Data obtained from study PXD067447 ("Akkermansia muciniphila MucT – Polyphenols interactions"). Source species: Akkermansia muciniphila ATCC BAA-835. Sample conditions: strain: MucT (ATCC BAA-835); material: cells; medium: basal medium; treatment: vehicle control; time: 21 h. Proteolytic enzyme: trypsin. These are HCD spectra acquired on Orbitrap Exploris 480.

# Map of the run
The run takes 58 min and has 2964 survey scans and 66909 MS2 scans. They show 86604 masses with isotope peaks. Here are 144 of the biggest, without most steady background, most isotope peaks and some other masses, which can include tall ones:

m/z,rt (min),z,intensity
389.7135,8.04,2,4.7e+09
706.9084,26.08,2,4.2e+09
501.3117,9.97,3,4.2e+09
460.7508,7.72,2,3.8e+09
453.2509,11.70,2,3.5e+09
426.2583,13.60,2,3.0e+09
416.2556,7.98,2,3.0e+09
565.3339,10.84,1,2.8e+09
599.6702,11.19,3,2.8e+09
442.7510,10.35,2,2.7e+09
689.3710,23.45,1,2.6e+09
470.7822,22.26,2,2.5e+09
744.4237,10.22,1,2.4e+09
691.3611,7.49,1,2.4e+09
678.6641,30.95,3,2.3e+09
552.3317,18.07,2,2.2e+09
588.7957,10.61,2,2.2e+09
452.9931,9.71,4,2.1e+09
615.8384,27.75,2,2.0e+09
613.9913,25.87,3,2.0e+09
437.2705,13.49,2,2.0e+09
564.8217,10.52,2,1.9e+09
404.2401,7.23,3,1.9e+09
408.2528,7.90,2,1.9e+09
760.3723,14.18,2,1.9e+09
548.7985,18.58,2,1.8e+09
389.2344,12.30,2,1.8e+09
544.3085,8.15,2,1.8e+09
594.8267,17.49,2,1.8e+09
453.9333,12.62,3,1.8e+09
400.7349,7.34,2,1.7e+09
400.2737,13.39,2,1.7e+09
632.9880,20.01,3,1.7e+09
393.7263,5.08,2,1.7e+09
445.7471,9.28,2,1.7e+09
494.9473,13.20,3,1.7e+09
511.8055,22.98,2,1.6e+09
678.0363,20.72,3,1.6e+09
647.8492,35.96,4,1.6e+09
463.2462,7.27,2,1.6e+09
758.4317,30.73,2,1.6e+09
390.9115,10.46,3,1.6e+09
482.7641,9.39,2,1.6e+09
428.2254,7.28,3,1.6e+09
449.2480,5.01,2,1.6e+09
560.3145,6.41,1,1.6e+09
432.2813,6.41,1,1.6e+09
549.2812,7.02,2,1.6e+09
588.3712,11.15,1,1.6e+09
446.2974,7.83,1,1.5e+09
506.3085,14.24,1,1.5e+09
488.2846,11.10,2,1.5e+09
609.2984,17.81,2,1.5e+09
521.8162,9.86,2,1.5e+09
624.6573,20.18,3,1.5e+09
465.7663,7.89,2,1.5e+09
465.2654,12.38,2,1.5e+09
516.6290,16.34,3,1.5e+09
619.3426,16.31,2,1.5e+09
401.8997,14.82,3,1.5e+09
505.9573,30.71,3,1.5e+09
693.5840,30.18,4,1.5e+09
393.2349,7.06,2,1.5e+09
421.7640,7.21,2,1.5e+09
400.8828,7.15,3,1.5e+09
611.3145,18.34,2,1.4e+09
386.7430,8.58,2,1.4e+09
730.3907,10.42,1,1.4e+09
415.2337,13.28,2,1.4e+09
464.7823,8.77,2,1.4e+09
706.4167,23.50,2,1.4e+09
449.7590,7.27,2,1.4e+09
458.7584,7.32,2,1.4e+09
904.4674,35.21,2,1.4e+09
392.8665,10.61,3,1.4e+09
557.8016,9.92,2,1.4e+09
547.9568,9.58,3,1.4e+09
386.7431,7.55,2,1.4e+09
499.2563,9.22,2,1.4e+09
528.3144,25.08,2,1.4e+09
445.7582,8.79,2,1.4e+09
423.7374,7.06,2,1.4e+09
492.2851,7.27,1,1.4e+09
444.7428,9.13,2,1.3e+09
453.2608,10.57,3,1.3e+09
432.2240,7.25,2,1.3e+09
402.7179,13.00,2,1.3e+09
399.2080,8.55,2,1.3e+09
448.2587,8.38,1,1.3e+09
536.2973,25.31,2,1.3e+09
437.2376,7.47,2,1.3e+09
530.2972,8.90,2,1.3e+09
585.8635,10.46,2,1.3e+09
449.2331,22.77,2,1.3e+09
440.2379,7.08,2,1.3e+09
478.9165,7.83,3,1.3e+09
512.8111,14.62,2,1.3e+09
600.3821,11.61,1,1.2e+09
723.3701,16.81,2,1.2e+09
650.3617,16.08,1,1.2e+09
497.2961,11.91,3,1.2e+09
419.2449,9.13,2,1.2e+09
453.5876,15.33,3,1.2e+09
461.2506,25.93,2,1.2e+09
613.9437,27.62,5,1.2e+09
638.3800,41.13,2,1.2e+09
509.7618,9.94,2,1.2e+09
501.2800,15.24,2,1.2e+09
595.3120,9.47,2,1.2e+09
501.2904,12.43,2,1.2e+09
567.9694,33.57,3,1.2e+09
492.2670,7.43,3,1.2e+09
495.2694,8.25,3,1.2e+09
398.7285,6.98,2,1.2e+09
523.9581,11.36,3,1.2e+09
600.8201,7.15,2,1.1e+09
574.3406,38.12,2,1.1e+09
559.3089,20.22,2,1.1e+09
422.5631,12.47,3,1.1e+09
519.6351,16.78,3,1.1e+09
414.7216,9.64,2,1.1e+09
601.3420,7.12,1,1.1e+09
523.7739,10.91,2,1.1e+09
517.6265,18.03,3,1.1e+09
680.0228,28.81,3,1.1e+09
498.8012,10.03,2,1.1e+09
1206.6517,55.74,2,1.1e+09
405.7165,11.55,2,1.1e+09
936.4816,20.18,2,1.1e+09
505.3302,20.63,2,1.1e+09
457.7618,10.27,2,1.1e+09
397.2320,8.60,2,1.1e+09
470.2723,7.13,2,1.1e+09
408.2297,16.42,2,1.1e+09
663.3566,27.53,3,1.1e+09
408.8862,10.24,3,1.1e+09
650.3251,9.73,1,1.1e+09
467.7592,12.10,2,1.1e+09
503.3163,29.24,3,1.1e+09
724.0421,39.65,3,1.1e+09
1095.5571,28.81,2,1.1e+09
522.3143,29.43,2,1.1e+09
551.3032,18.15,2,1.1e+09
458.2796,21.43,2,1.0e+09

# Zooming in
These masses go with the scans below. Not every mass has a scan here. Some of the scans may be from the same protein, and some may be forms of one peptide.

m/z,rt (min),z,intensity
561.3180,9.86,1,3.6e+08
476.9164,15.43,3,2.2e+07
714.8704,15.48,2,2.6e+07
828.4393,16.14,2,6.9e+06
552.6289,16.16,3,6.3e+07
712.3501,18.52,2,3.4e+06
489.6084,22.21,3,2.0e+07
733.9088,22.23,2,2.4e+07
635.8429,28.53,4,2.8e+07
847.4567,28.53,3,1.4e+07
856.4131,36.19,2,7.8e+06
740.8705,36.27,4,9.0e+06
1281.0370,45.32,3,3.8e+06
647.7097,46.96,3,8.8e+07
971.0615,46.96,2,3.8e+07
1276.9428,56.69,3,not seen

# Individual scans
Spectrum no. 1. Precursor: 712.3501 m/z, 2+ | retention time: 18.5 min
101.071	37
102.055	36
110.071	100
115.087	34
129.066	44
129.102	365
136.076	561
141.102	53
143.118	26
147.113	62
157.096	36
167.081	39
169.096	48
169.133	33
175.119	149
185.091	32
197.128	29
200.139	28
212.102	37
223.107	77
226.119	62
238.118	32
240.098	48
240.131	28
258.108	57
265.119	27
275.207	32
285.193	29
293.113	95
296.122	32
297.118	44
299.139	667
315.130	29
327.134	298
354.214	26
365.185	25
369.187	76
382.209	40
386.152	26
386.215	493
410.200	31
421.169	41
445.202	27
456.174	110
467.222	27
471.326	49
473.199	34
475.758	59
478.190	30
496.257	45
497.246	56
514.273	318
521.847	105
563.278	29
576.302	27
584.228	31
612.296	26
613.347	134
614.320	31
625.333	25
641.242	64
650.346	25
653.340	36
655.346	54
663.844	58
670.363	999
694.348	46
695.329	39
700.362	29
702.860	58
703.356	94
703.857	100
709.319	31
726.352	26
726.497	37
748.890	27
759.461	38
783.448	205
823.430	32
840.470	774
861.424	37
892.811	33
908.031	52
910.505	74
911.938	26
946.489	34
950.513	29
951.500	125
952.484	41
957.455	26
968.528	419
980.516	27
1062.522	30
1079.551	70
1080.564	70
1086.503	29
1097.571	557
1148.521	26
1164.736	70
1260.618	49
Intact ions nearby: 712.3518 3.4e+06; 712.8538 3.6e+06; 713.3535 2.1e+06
Ion assignments: y1 +R 175.119, y3 +PN 386.215, y4 +Q 514.273, y5 +V 613.347, y6 +G 670.363, y7 +I 783.448, y8 +G 840.470, y9 +Q 968.528, y10 +E 1097.571, b2 +YY 327.134, b3 +E 456.174, y3-NH3 369.187, y4-NH3 497.246, y6-NH3 653.340, y9-NH3 951.500, y10-H2O 1079.551, a2 299.139, int. GV-CO 129.102, int. GV 157.096, int. PN 212.102, int. QP 226.119, int. EQ-H2O 240.098, int. EQ 258.108, int. YE-CO 265.119, int. YE 293.113, int. EQG-H2O 297.118, int. EQG 315.130, int. GVQP 382.209, int. YEQ 421.169, int. YEQG 478.190, imm. Q 101.071, imm. E 102.055, imm. Y 136.076, y10-H2O iso1 1080.564
Interpretation: YYEQGIGVQPNR [confident, 99%]

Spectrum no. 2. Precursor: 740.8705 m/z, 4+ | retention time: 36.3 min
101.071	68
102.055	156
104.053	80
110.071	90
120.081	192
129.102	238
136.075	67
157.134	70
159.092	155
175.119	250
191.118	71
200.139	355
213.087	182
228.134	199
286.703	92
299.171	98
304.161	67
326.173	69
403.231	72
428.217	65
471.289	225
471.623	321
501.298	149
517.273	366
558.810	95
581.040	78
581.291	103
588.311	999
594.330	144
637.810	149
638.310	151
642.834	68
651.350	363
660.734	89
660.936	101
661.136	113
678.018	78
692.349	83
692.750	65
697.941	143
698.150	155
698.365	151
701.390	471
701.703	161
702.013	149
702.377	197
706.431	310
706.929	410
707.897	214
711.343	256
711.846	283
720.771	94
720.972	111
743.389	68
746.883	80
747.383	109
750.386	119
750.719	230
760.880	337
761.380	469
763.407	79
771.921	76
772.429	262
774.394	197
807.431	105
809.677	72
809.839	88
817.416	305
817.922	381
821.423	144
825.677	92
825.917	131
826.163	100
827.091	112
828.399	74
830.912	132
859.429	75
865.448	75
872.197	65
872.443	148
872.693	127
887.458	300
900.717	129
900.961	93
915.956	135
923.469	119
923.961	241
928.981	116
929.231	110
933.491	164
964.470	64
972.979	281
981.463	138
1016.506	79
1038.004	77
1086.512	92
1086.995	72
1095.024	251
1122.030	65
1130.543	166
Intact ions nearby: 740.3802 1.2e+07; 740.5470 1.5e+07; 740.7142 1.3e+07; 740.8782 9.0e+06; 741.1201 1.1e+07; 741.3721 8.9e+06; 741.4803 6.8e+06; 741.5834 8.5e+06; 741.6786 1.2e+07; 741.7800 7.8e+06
Ion assignments: y1 +R 175.119, y2 +E 304.161, y3 +V 403.231, y4 +N 517.273, y5 +A 588.311, y6 +L 701.390, y7 +A 772.429, y8 +D 887.458, y9 +E 1016.506, y10 +N 1130.543, b2 +NL 228.134, b3 +A 299.171, b4 +E 428.217, b14 2+ 830.912, b16 2+ +LG 915.956, b17 2+ +N 972.979, b19 2+ +ED 1095.024, b8-H2O 923.469, b17-NH3 2+ 964.470, b19-NH3 2+ 1086.512, b20-NH3 2+ 1122.030, a2 200.139, imm. Q 101.071, imm. E 102.055, imm. Y 136.075, imm. W 159.092
Interpretation: NLAEAQKWYERAAELGNEDALANVER [confident, 99%]

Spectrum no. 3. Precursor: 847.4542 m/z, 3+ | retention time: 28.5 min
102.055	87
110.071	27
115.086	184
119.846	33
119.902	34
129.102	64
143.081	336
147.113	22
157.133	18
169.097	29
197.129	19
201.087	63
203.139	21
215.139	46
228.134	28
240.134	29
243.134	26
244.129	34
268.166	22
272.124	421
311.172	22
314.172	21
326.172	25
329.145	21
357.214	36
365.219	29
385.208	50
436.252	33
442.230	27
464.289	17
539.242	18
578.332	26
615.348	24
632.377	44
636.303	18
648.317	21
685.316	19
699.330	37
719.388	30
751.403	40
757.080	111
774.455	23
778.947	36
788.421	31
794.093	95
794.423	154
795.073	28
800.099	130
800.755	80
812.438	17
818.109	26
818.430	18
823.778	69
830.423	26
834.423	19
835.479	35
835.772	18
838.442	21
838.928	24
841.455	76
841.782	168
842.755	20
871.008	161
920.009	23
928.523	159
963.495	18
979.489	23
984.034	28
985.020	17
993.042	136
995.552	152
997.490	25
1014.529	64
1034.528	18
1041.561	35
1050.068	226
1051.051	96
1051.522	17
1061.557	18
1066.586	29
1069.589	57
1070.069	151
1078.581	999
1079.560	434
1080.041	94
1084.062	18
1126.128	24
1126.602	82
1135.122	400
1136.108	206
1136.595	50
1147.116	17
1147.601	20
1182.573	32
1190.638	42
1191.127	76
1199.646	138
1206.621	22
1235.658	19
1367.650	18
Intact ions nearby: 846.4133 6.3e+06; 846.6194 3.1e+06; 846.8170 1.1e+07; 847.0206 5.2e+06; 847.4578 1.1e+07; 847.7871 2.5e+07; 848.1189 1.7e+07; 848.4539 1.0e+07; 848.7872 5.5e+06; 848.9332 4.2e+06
Ion assignments: y1 +K 147.113, y13 2+ 778.947, y15 2+ +AL 871.008, y16 2+ +D 928.523, y17 2+ +E 993.042, y18 2+ +N 1050.068, y19 2+ +G 1078.581, y20 2+ +L 1135.122, y20 3+ 757.080, y21 2+ +E 1199.646, y21 3+ 800.099, y22 3+ +A 823.778, b2 +AA 143.081, b3 +E 272.124, b4 +L 385.208, b5 +G 442.230, b7 +NE 685.316, y1-H2O 129.102, y7-NH3 2+ 436.252, y16-NH3 2+ 920.009, y17-H2O 2+ 984.034, y18-NH3 2+ 1041.561, y19-NH3 2+ 1070.069, y20-NH3 2+ 1126.602, y21-H2O 2+ 1190.638, y21-NH3 2+ 1191.127, b6-NH3 539.242, a2 115.086, a3 244.129, a4 357.214, precursor-H2O 3+ 841.455, precursor-NH3 3+ 841.782, int. AE 201.087, int. EL-CO 215.139, int. LN 228.134, int. EL 243.134, int. AEL 314.172, imm. E 102.055
Interpretation: AAELGNEDALANVERVREKLNTK [confident, 99%]

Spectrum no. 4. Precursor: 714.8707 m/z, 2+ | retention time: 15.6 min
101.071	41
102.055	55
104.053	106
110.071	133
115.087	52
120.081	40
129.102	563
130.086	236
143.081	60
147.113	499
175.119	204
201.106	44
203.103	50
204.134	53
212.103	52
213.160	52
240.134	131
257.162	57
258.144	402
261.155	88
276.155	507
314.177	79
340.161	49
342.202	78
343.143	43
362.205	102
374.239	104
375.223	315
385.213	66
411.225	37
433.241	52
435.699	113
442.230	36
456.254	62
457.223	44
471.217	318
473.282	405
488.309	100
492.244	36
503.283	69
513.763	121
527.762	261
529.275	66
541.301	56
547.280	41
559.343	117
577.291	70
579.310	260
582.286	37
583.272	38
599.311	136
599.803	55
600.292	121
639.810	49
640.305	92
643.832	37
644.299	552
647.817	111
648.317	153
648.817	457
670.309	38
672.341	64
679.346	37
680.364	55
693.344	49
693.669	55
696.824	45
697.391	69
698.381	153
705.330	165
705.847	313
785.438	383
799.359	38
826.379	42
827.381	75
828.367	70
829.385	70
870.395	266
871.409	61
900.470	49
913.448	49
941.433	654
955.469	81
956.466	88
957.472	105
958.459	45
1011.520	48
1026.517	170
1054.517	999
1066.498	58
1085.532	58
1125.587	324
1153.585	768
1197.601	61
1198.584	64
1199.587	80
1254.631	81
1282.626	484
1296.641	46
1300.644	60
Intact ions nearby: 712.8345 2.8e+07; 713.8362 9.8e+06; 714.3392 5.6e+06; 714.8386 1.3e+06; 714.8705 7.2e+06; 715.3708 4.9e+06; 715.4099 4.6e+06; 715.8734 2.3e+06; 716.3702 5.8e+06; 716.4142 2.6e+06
Ion assignments: y1 +K 147.113, y2 +E 276.155, y3 +V 375.223, y4 +L 488.309, y5 +A 559.343, y7 +PE 785.438, y8 +D 900.470, y10 2+ +TR 579.310, y11 2+ +E 643.832, y12 2+ +A 679.346, b2 +AA 143.081, b5 +ETR 529.275, b6 +D 644.299, b8 +PE 870.395, b8 2+ 435.699, b9 +A 941.433, b9 2+ 471.217, b10 +L 1054.517, b10 2+ 527.762, b11 +V 1153.585, b11 2+ 577.291, b12 +E 1282.626, y1-H2O 129.102, y1-NH3 130.086, y2-H2O 258.144, y8-NH3 2+ 442.230, a2 115.087, a10 1026.517, a11 1125.587, a12 1254.631, int. LV 213.160, int. LVE 342.202, int. PEAL 411.225, imm. E 102.055
Interpretation: AAETRDPEALVEK [confident, 99%]

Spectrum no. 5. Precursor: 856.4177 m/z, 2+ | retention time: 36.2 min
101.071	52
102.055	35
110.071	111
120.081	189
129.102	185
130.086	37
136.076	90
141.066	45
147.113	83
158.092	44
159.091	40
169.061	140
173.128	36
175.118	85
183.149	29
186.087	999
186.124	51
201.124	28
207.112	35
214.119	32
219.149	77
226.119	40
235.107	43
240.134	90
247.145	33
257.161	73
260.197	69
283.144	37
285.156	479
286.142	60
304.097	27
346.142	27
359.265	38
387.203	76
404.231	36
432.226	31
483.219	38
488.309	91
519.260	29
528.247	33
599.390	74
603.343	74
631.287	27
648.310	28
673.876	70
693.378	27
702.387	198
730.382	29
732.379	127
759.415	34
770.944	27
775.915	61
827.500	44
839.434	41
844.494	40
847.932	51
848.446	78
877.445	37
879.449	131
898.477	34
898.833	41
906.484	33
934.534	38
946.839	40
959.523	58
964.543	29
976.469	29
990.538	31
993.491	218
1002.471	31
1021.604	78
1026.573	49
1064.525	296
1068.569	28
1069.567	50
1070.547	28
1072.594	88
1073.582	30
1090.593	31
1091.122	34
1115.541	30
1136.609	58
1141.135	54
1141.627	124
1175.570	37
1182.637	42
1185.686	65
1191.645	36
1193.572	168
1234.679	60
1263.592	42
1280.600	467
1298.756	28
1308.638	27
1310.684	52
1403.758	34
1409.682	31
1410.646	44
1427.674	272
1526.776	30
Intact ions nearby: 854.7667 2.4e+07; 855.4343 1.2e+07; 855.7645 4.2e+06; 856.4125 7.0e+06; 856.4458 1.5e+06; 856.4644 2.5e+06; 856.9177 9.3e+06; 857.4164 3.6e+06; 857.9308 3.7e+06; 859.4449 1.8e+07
Ion assignments: y1 +K 147.113, y2 +L 260.197, y3 +V 359.265, y4 +E 488.309, y5 +D 603.343, y6 +E 732.379, y7 +F 879.449, y8 +N 993.491, y9 +A 1064.525, y10 +E 1193.572, y11 +S 1280.600, y12 +F 1427.674, b2 +AN 186.087, b3 +V 285.156, b4 +F 432.226, b5 +S 519.260, b6 +E 648.310, y1-H2O 129.102, y1-NH3 130.086, y8-NH3 976.469, y10-H2O 1175.570, y11-NH3 1263.592, y12-H2O 1409.682, y12-NH3 1410.646, b2-NH3 169.061, a2 158.092, a3 257.161, a4 404.231, int. NV-CO 186.124, int. FS-CO 207.112, int. NV 214.119, int. VF-CO 219.149, int. FS 235.107, int. VF 247.145, imm. E 102.055, imm. F 120.081
Interpretation: ANVFSEANFEDEVLK [confident, 99%]

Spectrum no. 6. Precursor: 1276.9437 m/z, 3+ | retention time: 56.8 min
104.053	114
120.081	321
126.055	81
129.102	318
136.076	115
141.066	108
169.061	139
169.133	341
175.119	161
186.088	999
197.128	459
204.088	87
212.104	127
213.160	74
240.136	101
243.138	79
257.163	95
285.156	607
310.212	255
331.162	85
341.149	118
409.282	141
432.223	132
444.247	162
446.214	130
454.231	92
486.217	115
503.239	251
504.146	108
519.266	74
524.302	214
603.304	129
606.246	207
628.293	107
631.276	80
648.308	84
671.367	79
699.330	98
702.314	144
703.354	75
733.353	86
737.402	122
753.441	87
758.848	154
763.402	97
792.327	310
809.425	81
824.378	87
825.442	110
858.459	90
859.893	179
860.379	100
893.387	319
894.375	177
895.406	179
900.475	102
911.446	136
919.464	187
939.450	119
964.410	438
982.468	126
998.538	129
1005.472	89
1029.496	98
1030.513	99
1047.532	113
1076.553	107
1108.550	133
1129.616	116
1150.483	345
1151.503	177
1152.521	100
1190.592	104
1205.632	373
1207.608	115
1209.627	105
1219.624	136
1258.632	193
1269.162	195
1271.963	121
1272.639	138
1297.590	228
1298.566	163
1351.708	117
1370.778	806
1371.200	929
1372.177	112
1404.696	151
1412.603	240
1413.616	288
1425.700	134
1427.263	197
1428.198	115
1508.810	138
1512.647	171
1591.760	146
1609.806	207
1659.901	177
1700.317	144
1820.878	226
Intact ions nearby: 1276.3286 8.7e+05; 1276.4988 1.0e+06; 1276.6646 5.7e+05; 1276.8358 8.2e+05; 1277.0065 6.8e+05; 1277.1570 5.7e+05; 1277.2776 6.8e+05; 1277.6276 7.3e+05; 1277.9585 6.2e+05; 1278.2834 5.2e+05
Ion assignments: y1 +R 175.119, y3 +PC(pam) 446.214, y4 +G 503.239, y5 +C 606.246, y6 +W 792.327, y7 +T 893.387, y8 +A 964.410, y9 +W 1150.483, y11 +DF 1412.603, y15 1820.878, b2 +AN 186.088, b3 +V 285.156, b4 +F 432.223, b5 +S 519.266, b6 +E 648.308, y4-NH3 486.217, b2-NH3 169.061, b6-NH3 631.276, b7-NH3 702.314, b17-H2O 2+ 939.450, a3 257.163, int. IPV 310.212, int. KSD 331.162, int. PVLV 409.282, int. LKSD 444.247, imm. F 120.081, y11 iso1 1413.616
Interpretation: ANVFSEANFEDEVLKSDIPVLVDFWATWCGPC(pam)R [tentative, 40%]

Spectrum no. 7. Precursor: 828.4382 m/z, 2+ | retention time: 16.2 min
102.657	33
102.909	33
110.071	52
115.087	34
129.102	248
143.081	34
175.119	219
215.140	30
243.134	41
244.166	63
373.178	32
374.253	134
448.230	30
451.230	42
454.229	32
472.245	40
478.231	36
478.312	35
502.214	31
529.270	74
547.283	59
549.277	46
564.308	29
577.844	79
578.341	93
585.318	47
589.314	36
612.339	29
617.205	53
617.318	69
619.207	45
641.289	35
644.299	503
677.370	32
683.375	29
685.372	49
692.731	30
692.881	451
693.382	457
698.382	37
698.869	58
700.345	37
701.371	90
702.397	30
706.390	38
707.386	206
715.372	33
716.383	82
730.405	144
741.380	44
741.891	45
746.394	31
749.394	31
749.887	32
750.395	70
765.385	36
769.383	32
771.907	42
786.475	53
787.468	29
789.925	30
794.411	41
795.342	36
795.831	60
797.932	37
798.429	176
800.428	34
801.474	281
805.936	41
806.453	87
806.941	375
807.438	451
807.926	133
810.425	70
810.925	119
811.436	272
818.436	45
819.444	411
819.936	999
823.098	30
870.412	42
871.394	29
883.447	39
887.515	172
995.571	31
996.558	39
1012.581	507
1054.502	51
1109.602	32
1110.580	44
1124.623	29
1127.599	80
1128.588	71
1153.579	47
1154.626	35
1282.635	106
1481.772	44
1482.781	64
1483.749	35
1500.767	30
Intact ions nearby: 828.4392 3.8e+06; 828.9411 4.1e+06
Against scan 4, this peptide measures about 227.13 Da heavier. Shared peaks include that scan's b2, b5, b6, b8, b10, b11 and b12. Moved by the same mass, divided by the ion's charge: that scan's y1 to 374.253 (y3 here), y5 to 786.475 (y7 here), y7 to 1012.581 (y9 here), y8 to 1127.599 (y10 here), y10 2+ to 692.881 (y12 2+ here).
Ion assignments: y1 +R 175.119, y3 +KA 374.253, y7 786.475, y9 +PE 1012.581, y10 +D 1127.599, y10 2+ 564.308, y12 2+ +TR 692.881, b2 +AA 143.081, b4 +ET 373.178, b5 +R 529.270, b6 +D 644.299, b8 +PE 870.412, b10 +AL 1054.502, b11 +V 1153.579, b12 +E 1282.635, b14 +KA 1481.772, b14 2+ 741.380, y9-NH3 995.571, y10-H2O 1109.602, y10-NH3 1110.580, a2 115.087, precursor-H2O 2+ 819.444, precursor-NH3 2+ 819.936, y12 2+ iso1 693.382, b14 iso1 1482.781
Interpretation: AAETRDPEALVEKAR [confident, 99%]

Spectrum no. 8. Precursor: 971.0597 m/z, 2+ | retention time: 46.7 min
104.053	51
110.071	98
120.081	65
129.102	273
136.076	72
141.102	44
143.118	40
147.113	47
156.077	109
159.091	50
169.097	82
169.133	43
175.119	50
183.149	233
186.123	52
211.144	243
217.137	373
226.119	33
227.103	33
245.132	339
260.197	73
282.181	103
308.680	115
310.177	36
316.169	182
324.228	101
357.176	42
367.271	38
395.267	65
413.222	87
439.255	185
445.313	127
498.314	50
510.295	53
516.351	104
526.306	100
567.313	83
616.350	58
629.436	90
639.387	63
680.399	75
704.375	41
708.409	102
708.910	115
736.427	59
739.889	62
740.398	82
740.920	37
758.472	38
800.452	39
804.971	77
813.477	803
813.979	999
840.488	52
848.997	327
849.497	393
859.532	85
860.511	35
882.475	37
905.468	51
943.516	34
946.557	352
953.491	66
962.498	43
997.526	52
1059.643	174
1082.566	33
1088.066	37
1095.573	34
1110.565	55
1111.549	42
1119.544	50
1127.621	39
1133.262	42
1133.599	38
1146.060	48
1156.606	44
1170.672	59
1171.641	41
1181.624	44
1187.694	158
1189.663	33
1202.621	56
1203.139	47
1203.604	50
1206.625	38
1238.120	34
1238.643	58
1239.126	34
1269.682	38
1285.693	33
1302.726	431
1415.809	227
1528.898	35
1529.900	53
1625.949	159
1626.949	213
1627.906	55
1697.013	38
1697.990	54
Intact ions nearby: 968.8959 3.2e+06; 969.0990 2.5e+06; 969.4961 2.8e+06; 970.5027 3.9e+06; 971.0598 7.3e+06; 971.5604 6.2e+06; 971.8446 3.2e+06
Ion assignments: y1 +K 147.113, y2 +I 260.197, y4 +GK 445.313, y5 +A 516.351, y6 +L 629.436, y7 +E 758.472, y8 +T 859.532, y9 +S 946.557, y10 +L 1059.643, y11 +Q 1187.694, y12 +D 1302.726, y13 +I 1415.809, y13 2+ 708.409, y14 +I 1528.898, y15 +P 1625.949, y15 2+ 813.477, y16 2+ +A 848.997, b2 +MI 245.132, b3 +A 316.169, b4 +P 413.222, b5 +I 526.306, b6 +I 639.387, b8 +DQ 882.475, y1-H2O 129.102, y11-NH3 1170.672, y12-NH3 1285.693, y15-NH3 2+ 804.971, y16-NH3 2+ 840.488, a2 217.137, a5 498.314, int. AP-CO 141.102, int. AP 169.097, int. PI-CO 183.149, int. GK 186.123, int. PI 211.144, int. IAP 282.181, int. PII 324.228, int. IDQ 357.176, int. IAPI 395.267, int. PIID 439.255, int. PIIDQ 567.313, int. PIIDQL 680.399, imm. M 104.053, y13 2+ iso1 708.910, y15 2+ iso1 813.979, y16 2+ iso1 849.497, y14 iso1 1529.900, y15 iso1 1626.949
Interpretation: MIAPIIDQLSTELAGKIK [confident, 99%]

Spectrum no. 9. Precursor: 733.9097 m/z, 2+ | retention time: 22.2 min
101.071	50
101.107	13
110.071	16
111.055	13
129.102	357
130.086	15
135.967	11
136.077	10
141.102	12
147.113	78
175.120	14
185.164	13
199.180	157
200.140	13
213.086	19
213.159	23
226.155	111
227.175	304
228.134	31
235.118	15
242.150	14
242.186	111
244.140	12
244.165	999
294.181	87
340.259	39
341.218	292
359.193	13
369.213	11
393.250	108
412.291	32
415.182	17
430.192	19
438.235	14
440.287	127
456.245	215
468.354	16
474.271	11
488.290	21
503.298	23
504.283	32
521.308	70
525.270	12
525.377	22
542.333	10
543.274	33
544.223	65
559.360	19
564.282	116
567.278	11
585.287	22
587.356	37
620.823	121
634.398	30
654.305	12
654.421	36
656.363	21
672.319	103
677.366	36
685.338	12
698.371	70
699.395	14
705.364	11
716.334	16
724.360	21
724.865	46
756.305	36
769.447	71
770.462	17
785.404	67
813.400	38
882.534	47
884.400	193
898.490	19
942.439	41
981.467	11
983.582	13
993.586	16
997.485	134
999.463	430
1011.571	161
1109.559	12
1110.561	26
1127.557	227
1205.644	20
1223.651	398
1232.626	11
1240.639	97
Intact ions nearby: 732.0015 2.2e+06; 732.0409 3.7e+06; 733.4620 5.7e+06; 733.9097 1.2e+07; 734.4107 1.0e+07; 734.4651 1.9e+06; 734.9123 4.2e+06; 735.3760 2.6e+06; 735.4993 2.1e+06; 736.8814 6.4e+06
Ion assignments: y1 +K 147.113, y2 +P 244.165, y3 +D 359.193, y4 +P 456.245, y5 +E 585.287, y6 +L 698.371, y7 +D 813.400, y8 +E 942.439, y9 +G 999.463, y10 +K 1127.557, y10 2+ 564.282, y11 +I 1240.639, y11 2+ 620.823, y12 2+ +L 677.366, b2 +LL 227.175, b3 +I 340.259, b4 +K 468.354, b5 +G 525.377, b6 +E 654.421, b7 +D 769.447, b8 +L 882.534, b9 +E 1011.571, b11 +PD 1223.651, y1-H2O 129.102, y1-NH3 130.086, y2-H2O 226.155, y4-H2O 438.235, y5-H2O 567.278, b11-H2O 1205.644, a2 199.180, a9 983.582, int. PD 213.086, int. IK 242.186, int. LIKG 412.291, int. GEDL 415.182, int. KGED 430.192, imm. K 101.107
Interpretation: LLIKGEDLEPDPK [confident, 99%]

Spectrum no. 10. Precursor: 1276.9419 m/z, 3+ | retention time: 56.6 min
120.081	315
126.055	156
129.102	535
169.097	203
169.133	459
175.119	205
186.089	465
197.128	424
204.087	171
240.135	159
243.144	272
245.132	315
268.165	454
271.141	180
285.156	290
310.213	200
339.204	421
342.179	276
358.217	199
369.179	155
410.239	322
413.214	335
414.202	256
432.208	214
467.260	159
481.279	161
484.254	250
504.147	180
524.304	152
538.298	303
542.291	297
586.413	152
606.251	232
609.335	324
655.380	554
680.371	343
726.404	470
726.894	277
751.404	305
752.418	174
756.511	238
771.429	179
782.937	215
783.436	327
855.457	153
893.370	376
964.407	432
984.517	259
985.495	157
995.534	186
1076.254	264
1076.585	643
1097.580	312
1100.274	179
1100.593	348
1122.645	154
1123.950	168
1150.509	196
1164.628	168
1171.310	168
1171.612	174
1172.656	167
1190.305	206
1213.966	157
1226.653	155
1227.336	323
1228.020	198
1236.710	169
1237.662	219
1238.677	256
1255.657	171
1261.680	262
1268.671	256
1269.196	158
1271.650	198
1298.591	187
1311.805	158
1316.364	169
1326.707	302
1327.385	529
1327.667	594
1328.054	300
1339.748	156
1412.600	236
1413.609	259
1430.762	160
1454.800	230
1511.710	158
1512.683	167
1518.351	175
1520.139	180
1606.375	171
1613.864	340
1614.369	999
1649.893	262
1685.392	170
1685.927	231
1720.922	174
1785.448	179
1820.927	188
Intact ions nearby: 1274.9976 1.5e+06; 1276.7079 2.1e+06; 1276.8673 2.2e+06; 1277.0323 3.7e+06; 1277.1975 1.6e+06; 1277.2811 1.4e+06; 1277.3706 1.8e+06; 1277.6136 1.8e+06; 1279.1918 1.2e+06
Ion assignments: y1 +R 175.119, y4 +GPC 432.208, y5 +C(pam) 606.251, y7 +TW 893.370, y8 +A 964.407, y9 +W 1150.509, y11 +DF 1412.600, b2 +AN 186.089, b3 +V 285.156, imm. F 120.081, y11 iso1 1413.609
Interpretation: ANVFSEANFEDEVLKSDIPVLVDFWATWC(pam)GPCR [tentative, 40%]

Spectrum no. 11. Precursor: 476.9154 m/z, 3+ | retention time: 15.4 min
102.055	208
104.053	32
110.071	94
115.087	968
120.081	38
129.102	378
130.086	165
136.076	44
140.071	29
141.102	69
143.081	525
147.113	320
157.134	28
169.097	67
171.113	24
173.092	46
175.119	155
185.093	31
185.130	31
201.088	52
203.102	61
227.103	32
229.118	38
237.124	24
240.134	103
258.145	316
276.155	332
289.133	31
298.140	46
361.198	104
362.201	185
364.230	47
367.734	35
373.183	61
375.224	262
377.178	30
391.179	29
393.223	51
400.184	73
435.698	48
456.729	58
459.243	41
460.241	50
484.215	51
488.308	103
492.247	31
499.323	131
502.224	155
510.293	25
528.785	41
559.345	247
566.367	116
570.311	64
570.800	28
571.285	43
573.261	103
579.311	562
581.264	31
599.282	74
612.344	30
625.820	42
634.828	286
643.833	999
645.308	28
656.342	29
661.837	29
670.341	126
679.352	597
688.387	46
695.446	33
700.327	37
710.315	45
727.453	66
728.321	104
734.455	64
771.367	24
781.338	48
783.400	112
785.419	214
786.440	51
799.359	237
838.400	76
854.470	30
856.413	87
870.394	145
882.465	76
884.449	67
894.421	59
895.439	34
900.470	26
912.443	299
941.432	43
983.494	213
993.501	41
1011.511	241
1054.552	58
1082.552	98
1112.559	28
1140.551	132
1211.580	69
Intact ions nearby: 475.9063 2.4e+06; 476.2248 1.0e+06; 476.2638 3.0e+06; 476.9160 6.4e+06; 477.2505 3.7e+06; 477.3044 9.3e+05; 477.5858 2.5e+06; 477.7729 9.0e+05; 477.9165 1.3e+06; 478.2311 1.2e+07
The same neutral mass as scan 4, at another charge and at about the same time. Shared peaks include that scan's y2, y3, y4, y5, y8, y10 2+, y11 2+ and y12 2+.
Ion assignments: y1 +K 147.113, y2 +E 276.155, y3 +V 375.224, y4 +L 488.308, y5 +A 559.345, y6 +E 688.387, y7 2+ +P 393.223, y8 +D 900.470, y9 2+ +R 528.785, y10 2+ +T 579.311, y11 2+ +E 643.833, y12 2+ +A 679.352, b2 +AA 143.081, b8 870.394, b8 2+ 435.698, b9 +A 941.432, y1-H2O 129.102, y1-NH3 130.086, y2-H2O 258.145, y8-H2O 882.465, y10-H2O 2+ 570.311, y10-NH3 2+ 570.800, y11-H2O 2+ 634.828, y12-H2O 2+ 670.341, a2 115.087, int. AL-CO 157.134, int. AE-CO 173.092, int. AL 185.130, int. AE 201.088, int. PE 227.103, int. VE 229.118, int. PEA 298.140, int. TRD 373.183, int. ETRD 502.224, int. PEALV 510.293, imm. E 102.055
Interpretation: AAETRDPEALVEK [confident, 99%]

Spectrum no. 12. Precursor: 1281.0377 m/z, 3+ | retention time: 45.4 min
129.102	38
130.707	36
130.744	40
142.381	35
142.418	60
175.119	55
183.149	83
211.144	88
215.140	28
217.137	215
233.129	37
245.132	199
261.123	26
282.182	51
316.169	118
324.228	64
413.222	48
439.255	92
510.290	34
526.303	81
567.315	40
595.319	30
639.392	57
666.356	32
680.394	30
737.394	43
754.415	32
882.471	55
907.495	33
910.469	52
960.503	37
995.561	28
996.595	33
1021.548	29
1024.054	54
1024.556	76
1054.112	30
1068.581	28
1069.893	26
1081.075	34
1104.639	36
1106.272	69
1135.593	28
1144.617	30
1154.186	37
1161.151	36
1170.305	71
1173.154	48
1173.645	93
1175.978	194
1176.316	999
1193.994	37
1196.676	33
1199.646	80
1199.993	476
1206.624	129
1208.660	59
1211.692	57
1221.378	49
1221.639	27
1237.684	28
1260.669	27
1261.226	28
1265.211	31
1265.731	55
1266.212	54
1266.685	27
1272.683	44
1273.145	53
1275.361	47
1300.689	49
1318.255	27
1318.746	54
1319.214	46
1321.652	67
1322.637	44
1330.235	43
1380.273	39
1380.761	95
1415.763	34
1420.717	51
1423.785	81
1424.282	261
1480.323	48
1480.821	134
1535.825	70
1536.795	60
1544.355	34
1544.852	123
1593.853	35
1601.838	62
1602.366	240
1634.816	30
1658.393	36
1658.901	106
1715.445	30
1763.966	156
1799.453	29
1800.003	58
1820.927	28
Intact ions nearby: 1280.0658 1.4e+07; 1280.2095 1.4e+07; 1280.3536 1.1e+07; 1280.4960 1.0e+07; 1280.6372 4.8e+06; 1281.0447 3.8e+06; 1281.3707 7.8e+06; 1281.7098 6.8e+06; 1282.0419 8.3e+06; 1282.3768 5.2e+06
Relative to scan 8, the neutral mass is about 1899.99 Da heavier. Recurring here: scan 8's b2, b3, b4, b5, b6 and b8. Shifted by that mass, divided by the ion's charge: that scan's y13 2+ to 1658.393 (y32 2+ here).
Ion assignments: y1 +R 175.119, y5 595.319, y6 +A 666.356, y7 +A 737.394, y9 +GL 907.495, y10 +N 1021.548, y11 +N 1135.593, y12 +A 1206.624, y13 +D 1321.652, y14 +V 1420.717, y16 +VD 1634.816, y18 2+ +GK 910.469, y20 2+ +KV 1024.054, y23 2+ +GKI 1173.154, y24 2+ +A 1208.660, y25 2+ +L 1265.211, y27 2+ +TE 1380.273, y28 2+ +S 1423.785, y29 2+ +L 1480.323, y30 2+ +Q 1544.355, y31 2+ +D 1601.838, y32 2+ +I 1658.393, y34 3+ +PI 1175.978, b2 +MI 245.132, b3 +A 316.169, b4 +P 413.222, b5 +I 526.303, b6 +I 639.392, b7 +D 754.415, b8 +Q 882.471, b9 +L 995.561, b25 2+ 1318.255, y24-H2O 2+ 1199.646, b15-H2O 1535.825, b15-NH3 1536.795, a2 217.137, precursor-NH3 3+ 1275.361, int. IAP 282.182, int. PII 324.228, int. PIID 439.255, int. PIIDQ 567.315, int. PIIDQL 680.394, y20 2+ iso1 1024.556, b25 2+ iso1 1318.746, y28 2+ iso1 1424.282, y29 2+ iso1 1480.821, y32 2+ iso1 1658.901
Interpretation: MIAPIIDQLSTELAGKIKVGKVDVDANNGLAATYGVR [confident, 99%]

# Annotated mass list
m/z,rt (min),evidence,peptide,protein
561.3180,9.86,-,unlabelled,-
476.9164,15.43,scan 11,AAETRDPEALVEK,Sel1 domain protein repeat-containing protein (B2UPU2)
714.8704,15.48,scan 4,AAETRDPEALVEK,Sel1 domain protein repeat-containing protein (B2UPU2)
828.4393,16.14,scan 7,AAETRDPEALVEKAR,Sel1 domain protein repeat-containing protein (B2UPU2)
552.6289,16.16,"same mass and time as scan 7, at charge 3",AAETRDPEALVEKAR,Sel1 domain protein repeat-containing protein (B2UPU2)
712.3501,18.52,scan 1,YYEQGIGVQPNR,Sel1 domain protein repeat-containing protein (B2UPU2)
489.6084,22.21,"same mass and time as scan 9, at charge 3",LLIKGEDLEPDPK,Sel1 domain protein repeat-containing protein (B2UPU2)
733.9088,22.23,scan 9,LLIKGEDLEPDPK,Sel1 domain protein repeat-containing protein (B2UPU2)
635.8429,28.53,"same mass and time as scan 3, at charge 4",AAELGNEDALANVERVREKLNTK,Sel1 domain protein repeat-containing protein (B2UPU2)
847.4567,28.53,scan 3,AAELGNEDALANVERVREKLNTK,Sel1 domain protein repeat-containing protein (B2UPU2)
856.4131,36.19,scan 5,ANVFSEANFEDEVLK,Thioredoxin (B2UPZ3)
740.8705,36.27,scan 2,NLAEAQKWYERAAELGNEDALANVER,Sel1 domain protein repeat-containing protein (B2UPU2)
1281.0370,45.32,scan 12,MIAPIIDQLSTELAGKIKVGKVDVDANNGLAATYGVR,Thioredoxin (B2UPZ3)
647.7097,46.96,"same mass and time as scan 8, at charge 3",MIAPIIDQLSTELAGKIK,Thioredoxin (B2UPZ3)
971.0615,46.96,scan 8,MIAPIIDQLSTELAGKIK,Thioredoxin (B2UPZ3)
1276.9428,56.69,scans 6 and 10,ANVFSEANFEDEVLKSDIPVLVDFWATWC(pam)GPCR (only a guess),"Thioredoxin (B2UPZ3), if the peptide is right"

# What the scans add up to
- Scans 1, 2, 3, 4, 7, 9 and 11: 6 peptides of Sel1 domain protein repeat-containing protein (Amuc_2163, B2UPU2). These scans cover residues 764-775, 785-812 and 885-918 of its 920 residues.
- Scans 5, 8 and 12: 3 peptides of Thioredoxin (Amuc_0691, B2UPZ3). These scans cover residues 2-16 and 35-71 of its 105 residues. Scans 6 and 10 may belong here too.